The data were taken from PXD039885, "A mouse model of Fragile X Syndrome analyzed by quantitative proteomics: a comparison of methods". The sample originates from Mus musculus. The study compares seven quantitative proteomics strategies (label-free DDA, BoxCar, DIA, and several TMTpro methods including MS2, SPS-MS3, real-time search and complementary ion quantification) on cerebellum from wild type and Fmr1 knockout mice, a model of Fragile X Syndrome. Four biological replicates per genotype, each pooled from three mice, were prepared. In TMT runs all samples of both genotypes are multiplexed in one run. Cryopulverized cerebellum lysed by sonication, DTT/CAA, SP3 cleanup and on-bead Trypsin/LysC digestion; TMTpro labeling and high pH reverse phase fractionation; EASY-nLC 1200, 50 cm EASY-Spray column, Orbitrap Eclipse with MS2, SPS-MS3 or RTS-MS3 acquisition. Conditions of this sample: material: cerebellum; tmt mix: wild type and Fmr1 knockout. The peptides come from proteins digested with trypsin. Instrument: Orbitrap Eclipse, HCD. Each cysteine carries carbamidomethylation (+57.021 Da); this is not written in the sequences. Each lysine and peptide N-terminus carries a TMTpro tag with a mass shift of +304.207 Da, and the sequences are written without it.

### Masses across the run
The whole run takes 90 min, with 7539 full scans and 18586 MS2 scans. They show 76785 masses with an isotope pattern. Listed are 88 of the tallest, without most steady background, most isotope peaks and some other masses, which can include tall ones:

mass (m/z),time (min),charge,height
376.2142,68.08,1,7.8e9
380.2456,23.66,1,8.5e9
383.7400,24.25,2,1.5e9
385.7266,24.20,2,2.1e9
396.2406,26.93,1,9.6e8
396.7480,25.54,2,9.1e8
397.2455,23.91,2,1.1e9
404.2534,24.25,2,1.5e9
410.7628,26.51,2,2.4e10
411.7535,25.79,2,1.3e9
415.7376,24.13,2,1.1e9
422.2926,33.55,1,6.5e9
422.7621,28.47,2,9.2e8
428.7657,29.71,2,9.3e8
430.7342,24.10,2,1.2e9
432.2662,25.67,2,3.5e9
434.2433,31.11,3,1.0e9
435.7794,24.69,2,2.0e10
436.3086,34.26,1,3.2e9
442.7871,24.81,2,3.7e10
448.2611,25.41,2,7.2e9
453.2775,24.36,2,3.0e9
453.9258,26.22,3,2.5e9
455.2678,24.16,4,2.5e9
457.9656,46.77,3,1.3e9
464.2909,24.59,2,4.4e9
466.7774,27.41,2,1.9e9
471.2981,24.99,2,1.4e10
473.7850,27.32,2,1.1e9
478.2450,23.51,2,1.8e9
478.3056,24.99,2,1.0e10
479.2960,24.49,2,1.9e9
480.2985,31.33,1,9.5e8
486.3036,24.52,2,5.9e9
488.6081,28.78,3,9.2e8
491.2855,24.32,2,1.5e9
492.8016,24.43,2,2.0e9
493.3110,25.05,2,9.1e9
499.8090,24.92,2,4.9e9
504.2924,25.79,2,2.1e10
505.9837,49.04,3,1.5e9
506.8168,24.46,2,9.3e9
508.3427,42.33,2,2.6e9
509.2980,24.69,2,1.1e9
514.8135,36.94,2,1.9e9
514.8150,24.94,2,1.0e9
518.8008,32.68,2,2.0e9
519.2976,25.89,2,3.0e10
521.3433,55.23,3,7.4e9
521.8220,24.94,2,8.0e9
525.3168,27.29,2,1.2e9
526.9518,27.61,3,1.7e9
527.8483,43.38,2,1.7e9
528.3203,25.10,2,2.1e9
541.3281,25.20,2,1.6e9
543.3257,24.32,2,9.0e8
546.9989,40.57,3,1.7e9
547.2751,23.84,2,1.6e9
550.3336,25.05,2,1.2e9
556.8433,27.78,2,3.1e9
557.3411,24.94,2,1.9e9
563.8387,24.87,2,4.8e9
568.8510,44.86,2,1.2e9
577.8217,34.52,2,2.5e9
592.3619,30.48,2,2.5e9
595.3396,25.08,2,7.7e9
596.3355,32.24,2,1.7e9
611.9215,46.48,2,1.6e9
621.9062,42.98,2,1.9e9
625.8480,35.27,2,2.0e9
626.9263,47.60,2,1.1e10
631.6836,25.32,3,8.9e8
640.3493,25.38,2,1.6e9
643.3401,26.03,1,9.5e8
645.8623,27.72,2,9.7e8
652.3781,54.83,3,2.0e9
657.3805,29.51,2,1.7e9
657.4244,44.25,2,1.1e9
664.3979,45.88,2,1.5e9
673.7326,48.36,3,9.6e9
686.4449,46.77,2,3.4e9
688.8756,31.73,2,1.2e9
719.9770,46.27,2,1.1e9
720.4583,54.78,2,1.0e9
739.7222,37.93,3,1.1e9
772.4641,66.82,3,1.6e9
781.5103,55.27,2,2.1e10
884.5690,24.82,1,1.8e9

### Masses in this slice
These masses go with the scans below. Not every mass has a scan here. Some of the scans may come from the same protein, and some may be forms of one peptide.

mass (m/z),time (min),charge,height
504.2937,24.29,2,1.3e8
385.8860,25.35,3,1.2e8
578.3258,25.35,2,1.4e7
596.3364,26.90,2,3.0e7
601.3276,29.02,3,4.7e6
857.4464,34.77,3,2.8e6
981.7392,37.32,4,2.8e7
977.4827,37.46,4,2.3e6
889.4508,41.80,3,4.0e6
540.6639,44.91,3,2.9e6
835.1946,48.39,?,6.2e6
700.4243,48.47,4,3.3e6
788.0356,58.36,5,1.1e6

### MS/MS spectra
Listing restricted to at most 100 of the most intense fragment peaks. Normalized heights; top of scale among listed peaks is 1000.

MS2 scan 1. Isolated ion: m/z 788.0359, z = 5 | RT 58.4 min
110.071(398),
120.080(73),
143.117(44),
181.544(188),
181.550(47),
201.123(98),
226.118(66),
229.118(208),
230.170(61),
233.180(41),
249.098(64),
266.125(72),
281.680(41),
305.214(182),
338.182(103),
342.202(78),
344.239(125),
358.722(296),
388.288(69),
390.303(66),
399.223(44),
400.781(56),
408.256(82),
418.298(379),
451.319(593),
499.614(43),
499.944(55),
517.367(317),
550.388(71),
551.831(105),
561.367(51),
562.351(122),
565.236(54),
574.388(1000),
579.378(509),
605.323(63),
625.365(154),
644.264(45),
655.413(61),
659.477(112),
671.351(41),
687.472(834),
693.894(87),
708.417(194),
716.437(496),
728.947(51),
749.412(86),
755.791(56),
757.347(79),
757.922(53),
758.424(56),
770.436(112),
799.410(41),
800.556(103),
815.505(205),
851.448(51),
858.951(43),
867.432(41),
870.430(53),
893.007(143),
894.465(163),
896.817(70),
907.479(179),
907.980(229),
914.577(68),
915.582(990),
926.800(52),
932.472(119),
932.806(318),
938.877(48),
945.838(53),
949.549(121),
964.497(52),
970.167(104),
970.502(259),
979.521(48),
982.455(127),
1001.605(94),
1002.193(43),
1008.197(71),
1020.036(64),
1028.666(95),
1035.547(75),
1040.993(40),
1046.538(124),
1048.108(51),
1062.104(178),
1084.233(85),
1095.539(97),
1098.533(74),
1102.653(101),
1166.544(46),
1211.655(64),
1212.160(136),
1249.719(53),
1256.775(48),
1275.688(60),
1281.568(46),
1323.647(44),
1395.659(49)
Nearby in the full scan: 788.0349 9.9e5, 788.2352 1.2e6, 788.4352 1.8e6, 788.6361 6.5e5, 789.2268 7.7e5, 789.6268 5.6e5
Leading candidate: LVGILDILDEENRLPQPSDQHFTSVVHQK
Match confidence: 0.99
Source protein: Unconventional myosin-VI (Myo6, Q64331)
Marked peaks: H immonium at 110.071, F immonium at 120.080, int LD-CO at 201.123, int PQ at 226.118, int LD at 229.118, int QH at 266.125, y2-NH3++ at 281.680, tag ion at 305.214, int ILD at 342.202, y3++ at 358.722, a1 at 390.303, int GILD at 399.223, y4++ at 408.256, b1 at 418.298, y1 at 451.319, b2 at 517.367, y7++ at 551.831, y2-H2O at 561.367, y2-NH3 at 562.351, int PSDQH at 565.236, b3 at 574.388, y2 at 579.378, y13+++ at 605.323, y8++ at 625.365, a4 at 659.477, b4 at 687.472, y9++ at 693.894, y3 at 716.437, y10-NH3++ at 749.412, y10++ at 757.922, y10++ iso1 at 758.424, b5 at 800.556, y4 at 815.505, y12++ at 858.951, b13++ at 893.007, y13++ at 907.479, y13++ iso1 at 907.980, y5 at 914.577, b6 at 915.582, y21+++ at 932.472, y21+++ iso1 at 932.806, b14++ at 949.549, y22+++ at 970.167, y22+++ iso1 at 970.502, y6 at 1001.605, b24+++ at 1008.197, y15++ at 1020.036, b7 at 1028.666, b16++ at 1062.104, y7 at 1102.653, b19++ at 1211.655, b19++ iso1 at 1212.160, y8 at 1249.719, b9 at 1256.775, b20++ at 1275.688

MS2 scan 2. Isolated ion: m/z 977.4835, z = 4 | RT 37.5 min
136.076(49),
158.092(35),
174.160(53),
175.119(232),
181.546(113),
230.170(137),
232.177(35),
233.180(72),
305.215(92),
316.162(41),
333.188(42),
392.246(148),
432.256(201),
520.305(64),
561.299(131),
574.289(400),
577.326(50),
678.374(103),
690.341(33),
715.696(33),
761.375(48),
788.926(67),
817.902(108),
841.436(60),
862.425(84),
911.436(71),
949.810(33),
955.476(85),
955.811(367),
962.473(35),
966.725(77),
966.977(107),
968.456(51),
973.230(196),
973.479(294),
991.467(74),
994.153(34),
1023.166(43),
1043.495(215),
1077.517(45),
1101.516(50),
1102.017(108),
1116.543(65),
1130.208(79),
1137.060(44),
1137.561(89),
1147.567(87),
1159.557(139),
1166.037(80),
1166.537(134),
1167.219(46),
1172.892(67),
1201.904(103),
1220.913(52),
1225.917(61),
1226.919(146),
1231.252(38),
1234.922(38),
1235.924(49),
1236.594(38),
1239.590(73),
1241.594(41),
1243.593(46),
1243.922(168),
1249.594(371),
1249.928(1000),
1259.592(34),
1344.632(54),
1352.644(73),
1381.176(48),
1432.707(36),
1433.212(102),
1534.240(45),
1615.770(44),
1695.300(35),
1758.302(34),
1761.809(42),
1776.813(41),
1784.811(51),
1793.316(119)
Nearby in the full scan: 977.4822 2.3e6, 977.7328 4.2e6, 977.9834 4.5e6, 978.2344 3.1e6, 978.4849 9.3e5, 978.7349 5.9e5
Leading candidate: SQGTYSDTKEN(-nh3)GINGELTSADRETAEEVSAR
Match confidence: 0.35
Runners-up: SQGTYSDTKENGIN(-nh3)GELTSADRETAEEVSAR - 0.35; none of these - 0.30
The doubt is over which residue is modified.
Source protein: Microtubule-associated protein 2 (Map2, P20357), if the peptide is right
Marked peaks, assuming the first: Y immonium at 136.076, y1-NH3 at 158.092, y1 at 175.119, tag ion at 305.215, y3-NH3 at 316.162, y3 at 333.188, b1 at 392.246, y4 at 432.256, b2 at 520.305, y5 at 561.299, y10++ at 574.289, b3 at 577.326, b4 at 678.374, y6 at 690.341, y7 at 761.375, b9++ at 788.926, y15++ at 817.902, b5 at 841.436, y8 at 862.425, b6-NH3 at 911.436, y24+++ at 955.476, p-NH3++++ at 973.230, p-NH3++++ iso1 at 973.479, y9 at 991.467, b7 at 1043.495, y21++ at 1101.516, y21++ iso1 at 1102.017, b16++ at 1137.060, b16++ iso1 at 1137.561, y10 at 1147.567, y22++ at 1166.037, y22++ iso1 at 1166.537, y24++ at 1432.707, y24++ iso1 at 1433.212

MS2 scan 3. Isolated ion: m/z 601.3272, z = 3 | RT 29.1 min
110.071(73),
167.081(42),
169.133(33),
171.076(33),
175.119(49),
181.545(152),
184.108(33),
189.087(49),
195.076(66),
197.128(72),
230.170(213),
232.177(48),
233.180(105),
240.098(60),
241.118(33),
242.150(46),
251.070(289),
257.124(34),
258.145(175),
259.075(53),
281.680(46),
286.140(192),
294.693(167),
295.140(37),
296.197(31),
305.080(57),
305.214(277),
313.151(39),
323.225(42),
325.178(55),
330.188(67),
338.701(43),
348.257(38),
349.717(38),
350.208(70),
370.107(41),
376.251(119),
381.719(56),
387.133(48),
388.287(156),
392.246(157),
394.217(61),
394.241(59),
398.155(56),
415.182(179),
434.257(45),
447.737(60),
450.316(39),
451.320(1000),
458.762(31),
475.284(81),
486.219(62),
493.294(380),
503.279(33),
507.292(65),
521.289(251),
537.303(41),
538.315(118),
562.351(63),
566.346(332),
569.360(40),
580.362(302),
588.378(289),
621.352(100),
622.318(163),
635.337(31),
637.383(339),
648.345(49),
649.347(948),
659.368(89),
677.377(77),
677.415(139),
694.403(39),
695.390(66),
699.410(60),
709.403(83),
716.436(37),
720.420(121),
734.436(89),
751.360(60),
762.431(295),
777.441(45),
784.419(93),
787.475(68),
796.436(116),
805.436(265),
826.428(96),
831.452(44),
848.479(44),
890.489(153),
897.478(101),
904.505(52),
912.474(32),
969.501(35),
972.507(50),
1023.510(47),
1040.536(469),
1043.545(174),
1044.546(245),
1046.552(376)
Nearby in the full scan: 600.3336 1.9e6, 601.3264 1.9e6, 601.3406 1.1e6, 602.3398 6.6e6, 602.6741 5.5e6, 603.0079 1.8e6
Leading candidate: SEQIQQM(ox)ADK
Match confidence: 0.99
Source protein: Citron Rho-interacting kinase (Cit, P49025)
Marked peaks: tag ion at 305.214, b1 at 392.246, y5-H2O++ at 447.737, y1 at 451.320, a2 at 493.294, b2-H2O at 503.279, b2 at 521.289, y2 at 566.346, a3 at 621.352, y3 at 637.383, b3 at 649.347, y4-CH4SO at 720.420, a4 at 734.436, b4 at 762.431, y4 at 784.419, y5-CH4SO at 848.479, b5 at 890.489, y5 at 912.474, y6-NH3 at 1023.510, y6 at 1040.536
Probable co-eluting peptide: STPSQVTSEEK, charge 3, m/z 601.00; its peaks: y2 at 580.362, b4 at 677.377, y3 at 709.403, y4 at 796.436, b5 at 805.436, y5 at 897.478, b6 at 904.505

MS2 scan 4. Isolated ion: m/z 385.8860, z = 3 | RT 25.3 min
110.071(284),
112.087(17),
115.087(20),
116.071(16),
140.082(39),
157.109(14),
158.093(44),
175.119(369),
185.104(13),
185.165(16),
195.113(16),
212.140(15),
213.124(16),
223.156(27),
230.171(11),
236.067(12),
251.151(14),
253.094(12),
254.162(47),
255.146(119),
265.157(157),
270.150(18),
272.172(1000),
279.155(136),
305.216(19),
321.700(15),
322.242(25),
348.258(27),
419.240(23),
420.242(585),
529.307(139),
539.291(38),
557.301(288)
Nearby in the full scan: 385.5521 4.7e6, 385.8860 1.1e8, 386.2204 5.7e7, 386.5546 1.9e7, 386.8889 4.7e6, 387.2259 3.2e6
Leading candidate: DHIVDPR
Match confidence: 0.90
Source protein: Neurofascin (Nfasc, Q810U3)
Marked peaks: H immonium at 110.071, R-NH3 immonium at 112.087, y1-H2O at 157.109, y1-NH3 at 158.093, y1 at 175.119, int HI-CO at 223.156, int HI at 251.151, y2-H2O at 254.162, y2-NH3 at 255.146, b2-H2O++ at 270.150, y2 at 272.172, b2++ at 279.155, tag ion at 305.216, b1 at 420.242, a2 at 529.307, b2-H2O at 539.291, b2 at 557.301

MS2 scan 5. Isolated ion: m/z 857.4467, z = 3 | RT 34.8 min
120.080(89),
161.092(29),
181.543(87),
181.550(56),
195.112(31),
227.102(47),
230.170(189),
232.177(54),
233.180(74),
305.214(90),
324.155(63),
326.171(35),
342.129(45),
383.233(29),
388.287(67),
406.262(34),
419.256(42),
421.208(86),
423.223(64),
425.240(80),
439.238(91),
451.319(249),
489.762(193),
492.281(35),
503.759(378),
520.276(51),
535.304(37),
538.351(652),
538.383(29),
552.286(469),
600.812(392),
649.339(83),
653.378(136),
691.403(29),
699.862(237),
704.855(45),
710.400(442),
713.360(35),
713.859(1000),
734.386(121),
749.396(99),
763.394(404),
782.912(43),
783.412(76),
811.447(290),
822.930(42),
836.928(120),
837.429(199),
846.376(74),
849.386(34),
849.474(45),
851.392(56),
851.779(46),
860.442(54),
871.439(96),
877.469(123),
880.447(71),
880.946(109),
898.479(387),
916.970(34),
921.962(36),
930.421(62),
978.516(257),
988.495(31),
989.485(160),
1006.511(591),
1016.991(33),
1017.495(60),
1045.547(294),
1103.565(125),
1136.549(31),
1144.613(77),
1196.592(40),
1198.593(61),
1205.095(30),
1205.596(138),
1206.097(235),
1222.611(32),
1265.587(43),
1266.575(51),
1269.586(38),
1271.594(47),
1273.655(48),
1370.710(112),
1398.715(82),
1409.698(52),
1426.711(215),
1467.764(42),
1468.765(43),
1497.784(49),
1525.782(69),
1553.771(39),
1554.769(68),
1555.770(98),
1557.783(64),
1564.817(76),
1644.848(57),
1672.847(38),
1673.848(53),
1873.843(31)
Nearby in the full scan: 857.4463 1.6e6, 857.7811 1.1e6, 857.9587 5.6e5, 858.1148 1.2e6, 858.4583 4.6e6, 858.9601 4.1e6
Leading candidate: TERGEEPPPEVFSTGDSK
Match confidence: 0.99
Source protein: AT-rich interactive domain-containing protein 1B (Arid1b, E9Q4N7)
Marked peaks: F immonium at 120.080, int PP at 195.112, int EP at 227.102, tag ion at 305.214, int EPP at 324.155, int PEV at 326.171, b1 at 406.262, int EPPP at 421.208, int PPEV at 423.223, b5++ at 439.238, y1 at 451.319, b6++ at 503.759, int PPPEV at 520.276, b2 at 535.304, y2 at 538.351, b7++ at 552.286, b8++ at 600.812, b9++ at 649.339, y3 at 653.378, b3 at 691.403, b10-H2O++ at 704.855, y4 at 710.400, b10++ at 713.859, y11++ at 734.386, b11++ at 763.394, y12++ at 782.912, y12++ iso1 at 783.412, y5 at 811.447, b12++ at 836.928, b12++ iso1 at 837.429, a5 at 849.474, b5-NH3 at 860.442, b13-H2O++ at 871.439, b5 at 877.469, b13++ at 880.447, b13++ iso1 at 880.946, y6 at 898.479, b14-H2O++ at 921.962, a6 at 978.516, b6-H2O at 988.495, b6-NH3 at 989.485, b6 at 1006.511, b16++ at 1016.991, b16++ iso1 at 1017.495, y7 at 1045.547, b7 at 1103.565, y8 at 1144.613, y9 at 1273.655, y10 at 1370.710, a10 at 1398.715, b10-NH3 at 1409.698, b10 at 1426.711, y11 at 1467.764, y11 iso1 at 1468.765, a11 at 1497.784, b11 at 1525.782, y12 at 1564.817, a12 at 1644.848, b12 at 1672.847, b12 iso1 at 1673.848

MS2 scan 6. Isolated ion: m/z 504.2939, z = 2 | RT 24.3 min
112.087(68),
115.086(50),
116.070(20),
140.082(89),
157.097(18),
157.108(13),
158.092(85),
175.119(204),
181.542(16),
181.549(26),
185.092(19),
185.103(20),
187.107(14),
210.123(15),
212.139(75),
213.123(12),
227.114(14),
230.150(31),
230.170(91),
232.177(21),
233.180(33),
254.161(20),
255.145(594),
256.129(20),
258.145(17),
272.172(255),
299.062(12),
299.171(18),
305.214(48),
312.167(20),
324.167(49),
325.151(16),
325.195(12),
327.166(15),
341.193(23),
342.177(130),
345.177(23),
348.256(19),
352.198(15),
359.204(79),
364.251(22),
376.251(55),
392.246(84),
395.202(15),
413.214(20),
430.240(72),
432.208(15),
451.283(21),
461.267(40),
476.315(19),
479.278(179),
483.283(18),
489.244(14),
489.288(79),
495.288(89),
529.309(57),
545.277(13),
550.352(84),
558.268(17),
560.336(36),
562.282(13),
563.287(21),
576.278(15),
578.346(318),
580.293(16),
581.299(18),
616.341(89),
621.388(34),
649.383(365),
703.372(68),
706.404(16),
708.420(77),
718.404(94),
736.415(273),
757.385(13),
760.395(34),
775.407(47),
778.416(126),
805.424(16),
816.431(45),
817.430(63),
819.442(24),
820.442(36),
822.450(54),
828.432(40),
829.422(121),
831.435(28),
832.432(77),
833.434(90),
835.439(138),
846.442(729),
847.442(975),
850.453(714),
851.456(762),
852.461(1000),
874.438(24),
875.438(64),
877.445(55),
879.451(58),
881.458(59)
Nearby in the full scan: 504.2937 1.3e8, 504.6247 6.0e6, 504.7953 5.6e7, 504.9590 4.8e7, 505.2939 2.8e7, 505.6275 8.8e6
Leading candidate: SSVASPR
Match confidence: 0.99
Source protein: Microtubule-associated protein 2 (Map2, P20357)
Marked peaks: R-NH3 immonium at 112.087, y1-H2O at 157.108, y1-NH3 at 158.092, y1 at 175.119, y2-H2O at 254.161, y2-NH3 at 255.145, int ASP at 256.129, int SVA at 258.145, y2 at 272.172, tag ion at 305.214, y3-H2O at 341.193, y3-NH3 at 342.177, int SVAS at 345.177, y3 at 359.204, a1 at 364.251, b1 at 392.246, y4-NH3 at 413.214, y4 at 430.240, a2 at 451.283, b2-H2O at 461.267, b2 at 479.278, p-H2O++ at 495.288, y5 at 529.309, a3 at 550.352, b3-H2O at 560.336, b3 at 578.346, y6 at 616.341, a4 at 621.388, b4 at 649.383, a5 at 708.420, b5-H2O at 718.404, b5 at 736.415

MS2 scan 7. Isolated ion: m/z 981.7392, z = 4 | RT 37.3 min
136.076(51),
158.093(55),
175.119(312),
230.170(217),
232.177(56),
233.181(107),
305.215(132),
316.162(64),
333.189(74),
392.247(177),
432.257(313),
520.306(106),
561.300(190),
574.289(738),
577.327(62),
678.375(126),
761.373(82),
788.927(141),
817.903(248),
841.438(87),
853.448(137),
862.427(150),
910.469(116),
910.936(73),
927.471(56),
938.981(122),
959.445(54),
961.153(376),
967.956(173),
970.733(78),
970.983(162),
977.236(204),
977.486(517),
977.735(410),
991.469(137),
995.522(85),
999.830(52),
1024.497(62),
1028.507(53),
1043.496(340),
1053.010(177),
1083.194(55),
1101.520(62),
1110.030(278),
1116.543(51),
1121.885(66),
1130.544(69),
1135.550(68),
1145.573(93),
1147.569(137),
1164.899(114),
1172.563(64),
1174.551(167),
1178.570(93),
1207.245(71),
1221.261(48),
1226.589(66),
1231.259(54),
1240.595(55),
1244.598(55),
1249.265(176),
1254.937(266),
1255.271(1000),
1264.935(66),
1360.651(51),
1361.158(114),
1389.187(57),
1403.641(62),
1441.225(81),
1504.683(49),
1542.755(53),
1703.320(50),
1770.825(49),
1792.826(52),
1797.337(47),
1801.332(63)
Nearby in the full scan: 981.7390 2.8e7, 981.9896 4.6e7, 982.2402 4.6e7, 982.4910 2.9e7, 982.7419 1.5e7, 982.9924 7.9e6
Leading candidate: SQGTYSDTKENGINGELTSADRETAEEVSAR
Match confidence: 0.99
Source protein: Microtubule-associated protein 2 (Map2, P20357)
Marked peaks: Y immonium at 136.076, y1-NH3 at 158.093, y1 at 175.119, tag ion at 305.215, y3-NH3 at 316.162, y3 at 333.189, b1 at 392.247, y4 at 432.257, b2 at 520.306, y5 at 561.300, y10++ at 574.289, b3 at 577.327, b4 at 678.375, y7 at 761.373, b9++ at 788.927, y15++ at 817.903, b5 at 841.438, b10++ at 853.448, y8 at 862.427, b11++ at 910.469, y17++ at 910.936, y23+++ at 927.471, b12++ at 938.981, y18-NH3++ at 959.445, y24+++ at 961.153, y18++ at 967.956, p-H2O++++ at 977.236, p-NH3++++ at 977.486, p-NH3++++ iso1 at 977.735, y9 at 991.469, b13++ at 995.522, y19++ at 1024.497, y26+++ at 1028.507, b7 at 1043.496, y20++ at 1053.010, y21-NH3++ at 1101.520, y21++ at 1110.030, y28+++ at 1116.543, b26+++ at 1121.885, y10-NH3 at 1130.544, y29+++ at 1135.550, b16++ at 1145.573, y10 at 1147.569, b27+++ at 1164.899, y22++ at 1174.551, y11-H2O at 1244.598, b21++ at 1389.187, y13-NH3 at 1403.641, y24++ at 1441.225, y14-NH3 at 1504.683

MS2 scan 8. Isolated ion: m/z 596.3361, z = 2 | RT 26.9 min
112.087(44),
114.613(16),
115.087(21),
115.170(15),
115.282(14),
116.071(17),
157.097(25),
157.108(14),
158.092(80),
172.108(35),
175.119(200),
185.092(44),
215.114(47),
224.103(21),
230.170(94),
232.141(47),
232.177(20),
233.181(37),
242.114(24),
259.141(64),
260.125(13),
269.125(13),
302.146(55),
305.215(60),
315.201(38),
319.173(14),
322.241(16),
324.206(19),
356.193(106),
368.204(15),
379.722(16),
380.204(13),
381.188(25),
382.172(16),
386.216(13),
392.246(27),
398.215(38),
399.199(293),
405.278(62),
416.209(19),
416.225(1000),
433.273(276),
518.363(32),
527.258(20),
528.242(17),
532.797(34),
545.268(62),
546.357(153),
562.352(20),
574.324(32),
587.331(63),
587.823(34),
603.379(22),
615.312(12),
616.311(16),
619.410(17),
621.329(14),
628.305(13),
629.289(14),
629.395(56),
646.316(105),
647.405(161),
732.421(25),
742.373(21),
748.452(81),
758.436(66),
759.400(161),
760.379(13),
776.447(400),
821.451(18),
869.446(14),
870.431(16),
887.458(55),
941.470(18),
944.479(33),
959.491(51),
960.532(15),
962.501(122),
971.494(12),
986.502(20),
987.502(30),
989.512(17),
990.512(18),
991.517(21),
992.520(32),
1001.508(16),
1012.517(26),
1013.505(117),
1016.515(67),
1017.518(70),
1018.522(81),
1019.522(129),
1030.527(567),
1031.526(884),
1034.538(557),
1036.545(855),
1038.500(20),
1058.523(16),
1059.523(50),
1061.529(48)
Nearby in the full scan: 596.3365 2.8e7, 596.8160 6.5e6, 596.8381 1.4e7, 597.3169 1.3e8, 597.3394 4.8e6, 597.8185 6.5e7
Leading candidate: QLTEPSGR
Match confidence: 0.99
Source protein: Phospholipid transfer protein C2CD2L (C2cd2l, Q80X80)
Marked peaks: R-NH3 immonium at 112.087, int PS-CO at 157.097, y1-H2O at 157.108, y1-NH3 at 158.092, y1 at 175.119, int PS at 185.092, y2-NH3 at 215.114, int PSG-H2O at 224.103, y2 at 232.141, int PSG at 242.114, y3-NH3 at 302.146, tag ion at 305.215, y3 at 319.173, y7++ at 380.204, y4-H2O at 398.215, y4-NH3 at 399.199, a1 at 405.278, y4 at 416.225, b1 at 433.273, a2 at 518.363, y5-H2O at 527.258, y5-NH3 at 528.242, y5 at 545.268, b2 at 546.357, p-H2O++ at 587.331, p-NH3++ at 587.823, a3 at 619.410, y6-H2O at 628.305, y6-NH3 at 629.289, b3-H2O at 629.395, y6 at 646.316, b3 at 647.405, y7-NH3 at 742.373, a4 at 748.452, b4-H2O at 758.436, y7 at 759.400, b4 at 776.447, b6 at 960.532

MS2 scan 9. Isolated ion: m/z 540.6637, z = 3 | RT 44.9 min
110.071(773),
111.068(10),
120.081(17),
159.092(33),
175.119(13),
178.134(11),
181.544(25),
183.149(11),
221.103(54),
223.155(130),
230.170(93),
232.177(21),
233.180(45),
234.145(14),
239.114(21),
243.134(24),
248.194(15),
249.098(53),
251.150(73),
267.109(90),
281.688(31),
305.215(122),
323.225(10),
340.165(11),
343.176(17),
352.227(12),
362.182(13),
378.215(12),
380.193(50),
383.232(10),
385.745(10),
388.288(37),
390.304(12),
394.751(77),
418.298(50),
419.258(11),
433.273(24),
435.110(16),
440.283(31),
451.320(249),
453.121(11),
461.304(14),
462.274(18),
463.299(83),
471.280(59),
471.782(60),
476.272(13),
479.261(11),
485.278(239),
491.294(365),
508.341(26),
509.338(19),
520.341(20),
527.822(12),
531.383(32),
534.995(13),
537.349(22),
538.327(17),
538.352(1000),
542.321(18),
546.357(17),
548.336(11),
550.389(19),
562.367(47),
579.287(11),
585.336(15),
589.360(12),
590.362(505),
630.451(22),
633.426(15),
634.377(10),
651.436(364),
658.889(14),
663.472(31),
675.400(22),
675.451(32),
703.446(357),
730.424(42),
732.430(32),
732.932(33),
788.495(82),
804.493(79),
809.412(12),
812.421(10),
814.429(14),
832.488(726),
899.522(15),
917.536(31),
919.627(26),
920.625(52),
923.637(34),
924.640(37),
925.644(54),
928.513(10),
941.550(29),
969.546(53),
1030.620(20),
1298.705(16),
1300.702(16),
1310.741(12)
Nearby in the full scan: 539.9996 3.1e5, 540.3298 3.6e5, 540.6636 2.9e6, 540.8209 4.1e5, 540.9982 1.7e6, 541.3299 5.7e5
Leading candidate: WVLEHISK
Match confidence: 0.99
Source protein: Nuclease EXOG, mitochondrial (Exog, Q8C163)
Marked peaks: H immonium at 110.071, W immonium at 159.092, int HI-CO at 223.155, int EH-CO at 239.114, int LE at 243.134, int EH-H2O at 249.098, int HI at 251.150, int EH at 267.109, tag ion at 305.215, int LEH-H2O at 362.182, int LEH at 380.193, y4-H2O++ at 385.745, y4++ at 394.751, y1 at 451.320, a1 at 463.299, b5-H2O++ at 476.272, int VLEH at 479.261, b5++ at 485.278, b1 at 491.294, y2-H2O at 520.341, y2 at 538.352, a2 at 562.367, b7++ at 585.336, b2 at 590.362, y3-H2O at 633.426, y3 at 651.436, a3 at 675.451, b3 at 703.446, y4 at 788.495, a4 at 804.493, b4 at 832.488, y5-H2O at 899.522, y5 at 917.536, a5 at 941.550, b5 at 969.546, y6 at 1030.620

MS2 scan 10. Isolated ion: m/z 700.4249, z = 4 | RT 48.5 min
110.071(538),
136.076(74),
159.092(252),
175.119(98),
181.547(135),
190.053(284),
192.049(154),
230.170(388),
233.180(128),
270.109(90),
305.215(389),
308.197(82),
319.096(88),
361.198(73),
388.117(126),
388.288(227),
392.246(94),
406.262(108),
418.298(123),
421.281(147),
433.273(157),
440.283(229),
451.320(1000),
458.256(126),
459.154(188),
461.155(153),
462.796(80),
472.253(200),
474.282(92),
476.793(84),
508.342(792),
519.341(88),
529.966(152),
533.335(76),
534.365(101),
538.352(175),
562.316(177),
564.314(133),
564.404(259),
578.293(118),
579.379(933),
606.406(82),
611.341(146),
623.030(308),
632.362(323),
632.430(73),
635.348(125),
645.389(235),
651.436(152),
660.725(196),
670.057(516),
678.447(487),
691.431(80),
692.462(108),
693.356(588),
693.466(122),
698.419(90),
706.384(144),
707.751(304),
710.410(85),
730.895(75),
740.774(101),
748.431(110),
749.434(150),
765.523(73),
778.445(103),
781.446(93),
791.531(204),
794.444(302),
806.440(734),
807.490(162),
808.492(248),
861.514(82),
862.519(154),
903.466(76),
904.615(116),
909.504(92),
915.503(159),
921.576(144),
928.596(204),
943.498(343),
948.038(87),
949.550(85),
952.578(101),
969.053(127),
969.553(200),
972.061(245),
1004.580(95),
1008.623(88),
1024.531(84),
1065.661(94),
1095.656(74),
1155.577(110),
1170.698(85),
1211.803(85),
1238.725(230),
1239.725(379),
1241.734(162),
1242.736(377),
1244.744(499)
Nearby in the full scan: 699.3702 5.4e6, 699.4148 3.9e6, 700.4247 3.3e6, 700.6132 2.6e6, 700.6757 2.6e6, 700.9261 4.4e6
Leading candidate: QMELHPDKPPILLVAGK
Match confidence: 0.99
Source protein: Unconventional myosin-VI (Myo6, Q64331)
Marked peaks: H immonium at 110.071, tag ion at 305.215, int PPI at 308.197, int PPIL at 421.281, b1 at 433.273, y1 at 451.320, b5++ at 472.253, y2 at 508.342, b8+++ at 529.966, int PPILL at 534.365, b9+++ at 562.316, b2 at 564.314, b7++ at 578.293, y3 at 579.379, y9++ at 606.406, b11+++ at 632.362, int PDK at 645.389, b12+++ at 670.057, y4 at 678.447, b3 at 693.356, b13+++ at 707.751, b14+++ at 740.774, a4 at 778.445, y5 at 791.531, b8++ at 794.444, b4 at 806.440, y6 at 904.615, a5 at 915.503, y12++ at 928.596, b5 at 943.498, b11++ at 948.038, int PDKPPI at 952.578, b12++ at 1004.580, b7 at 1155.577, y9 at 1211.803

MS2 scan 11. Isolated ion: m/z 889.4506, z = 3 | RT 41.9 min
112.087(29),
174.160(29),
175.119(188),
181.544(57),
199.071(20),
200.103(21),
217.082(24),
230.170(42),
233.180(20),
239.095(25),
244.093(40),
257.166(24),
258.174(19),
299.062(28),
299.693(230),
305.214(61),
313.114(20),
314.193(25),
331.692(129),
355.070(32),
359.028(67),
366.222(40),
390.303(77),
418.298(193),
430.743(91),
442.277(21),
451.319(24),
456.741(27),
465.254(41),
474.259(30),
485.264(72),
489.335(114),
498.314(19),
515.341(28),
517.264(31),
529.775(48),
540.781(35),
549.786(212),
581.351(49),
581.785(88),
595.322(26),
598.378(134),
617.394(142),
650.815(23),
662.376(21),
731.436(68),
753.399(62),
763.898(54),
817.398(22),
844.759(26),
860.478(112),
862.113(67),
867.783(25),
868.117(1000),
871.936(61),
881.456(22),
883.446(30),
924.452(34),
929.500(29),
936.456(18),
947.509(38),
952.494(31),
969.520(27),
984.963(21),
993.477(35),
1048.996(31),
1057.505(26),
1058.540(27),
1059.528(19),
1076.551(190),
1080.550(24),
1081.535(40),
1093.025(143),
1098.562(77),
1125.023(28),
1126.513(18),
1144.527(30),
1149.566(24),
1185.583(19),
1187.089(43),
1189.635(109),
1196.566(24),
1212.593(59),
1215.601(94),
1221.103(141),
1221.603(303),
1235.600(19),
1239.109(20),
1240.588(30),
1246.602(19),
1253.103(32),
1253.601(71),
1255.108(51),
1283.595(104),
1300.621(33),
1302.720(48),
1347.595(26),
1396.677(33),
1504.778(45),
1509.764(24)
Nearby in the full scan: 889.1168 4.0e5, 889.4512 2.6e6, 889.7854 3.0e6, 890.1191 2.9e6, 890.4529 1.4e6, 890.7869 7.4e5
Leading candidate: IAQNESELISDEAQGDM(ox)ALRR
Match confidence: 0.99
Source protein: Unconventional myosin-VI (Myo6, Q64331)
Marked peaks: R-NH3 immonium at 112.087, y1 at 175.119, y4++ at 258.174, y5-CH4SO++ at 299.693, tag ion at 305.214, y2-NH3 at 314.193, y5++ at 331.692, a1 at 390.303, b1 at 418.298, y9-CH4SO++ at 485.264, b2 at 489.335, y4-NH3 at 498.314, y4 at 515.341, y9++ at 517.264, y10-CH4SO++ at 549.786, y10++ at 581.785, y5-CH4SO at 598.378, b3 at 617.394, y5 at 662.376, b4 at 731.436, y7-NH3 at 817.398, b5 at 860.478, p-CH4SO+++ at 868.117, p-H2O+++ at 883.446, b6-H2O at 929.500, b6 at 947.509, y9-CH4SO at 969.520, b7-H2O at 1058.540, b7-NH3 at 1059.528, b7 at 1076.551, y20-CH4SO++ at 1093.025, y10-CH4SO at 1098.562, y20++ at 1125.023, b8 at 1189.635, y12-CH4SO at 1300.621, b9 at 1302.720, y12-NH3 at 1347.595, b11 at 1504.778

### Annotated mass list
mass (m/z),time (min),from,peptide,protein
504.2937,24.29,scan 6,SSVASPR,Map2
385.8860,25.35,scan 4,DHIVDPR,Nfasc
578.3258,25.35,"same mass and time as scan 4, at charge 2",DHIVDPR,Nfasc
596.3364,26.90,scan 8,QLTEPSGR,C2cd2l
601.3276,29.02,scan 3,SEQIQQM(ox)ADK,Cit
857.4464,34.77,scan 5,TERGEEPPPEVFSTGDSK,Arid1b
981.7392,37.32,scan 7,SQGTYSDTKENGINGELTSADRETAEEVSAR,Map2
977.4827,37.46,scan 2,SQGTYSDTKEN(-nh3)GINGELTSADRETAEEVSAR (only a guess),"Map2, if the peptide is right"
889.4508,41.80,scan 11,IAQNESELISDEAQGDM(ox)ALRR,Myo6
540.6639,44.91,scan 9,WVLEHISK,Exog
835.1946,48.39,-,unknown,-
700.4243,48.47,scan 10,QMELHPDKPPILLVAGK,Myo6
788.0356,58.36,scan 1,LVGILDILDEENRLPQPSDQHFTSVVHQK,Myo6

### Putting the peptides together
- Scans 1, 10 and 11: 3 peptides of Unconventional myosin-VI (Myo6, Q64331). These scans cover residues 522-550, 1016-1036 and 1182-1198 of its 1262 residues.
- Scans 6 and 7: 2 peptides of Microtubule-associated protein 2 (Map2, P20357). These scans cover residues 63-93 and 1787-1793 of its 1828 residues. Scan 2 may belong here too.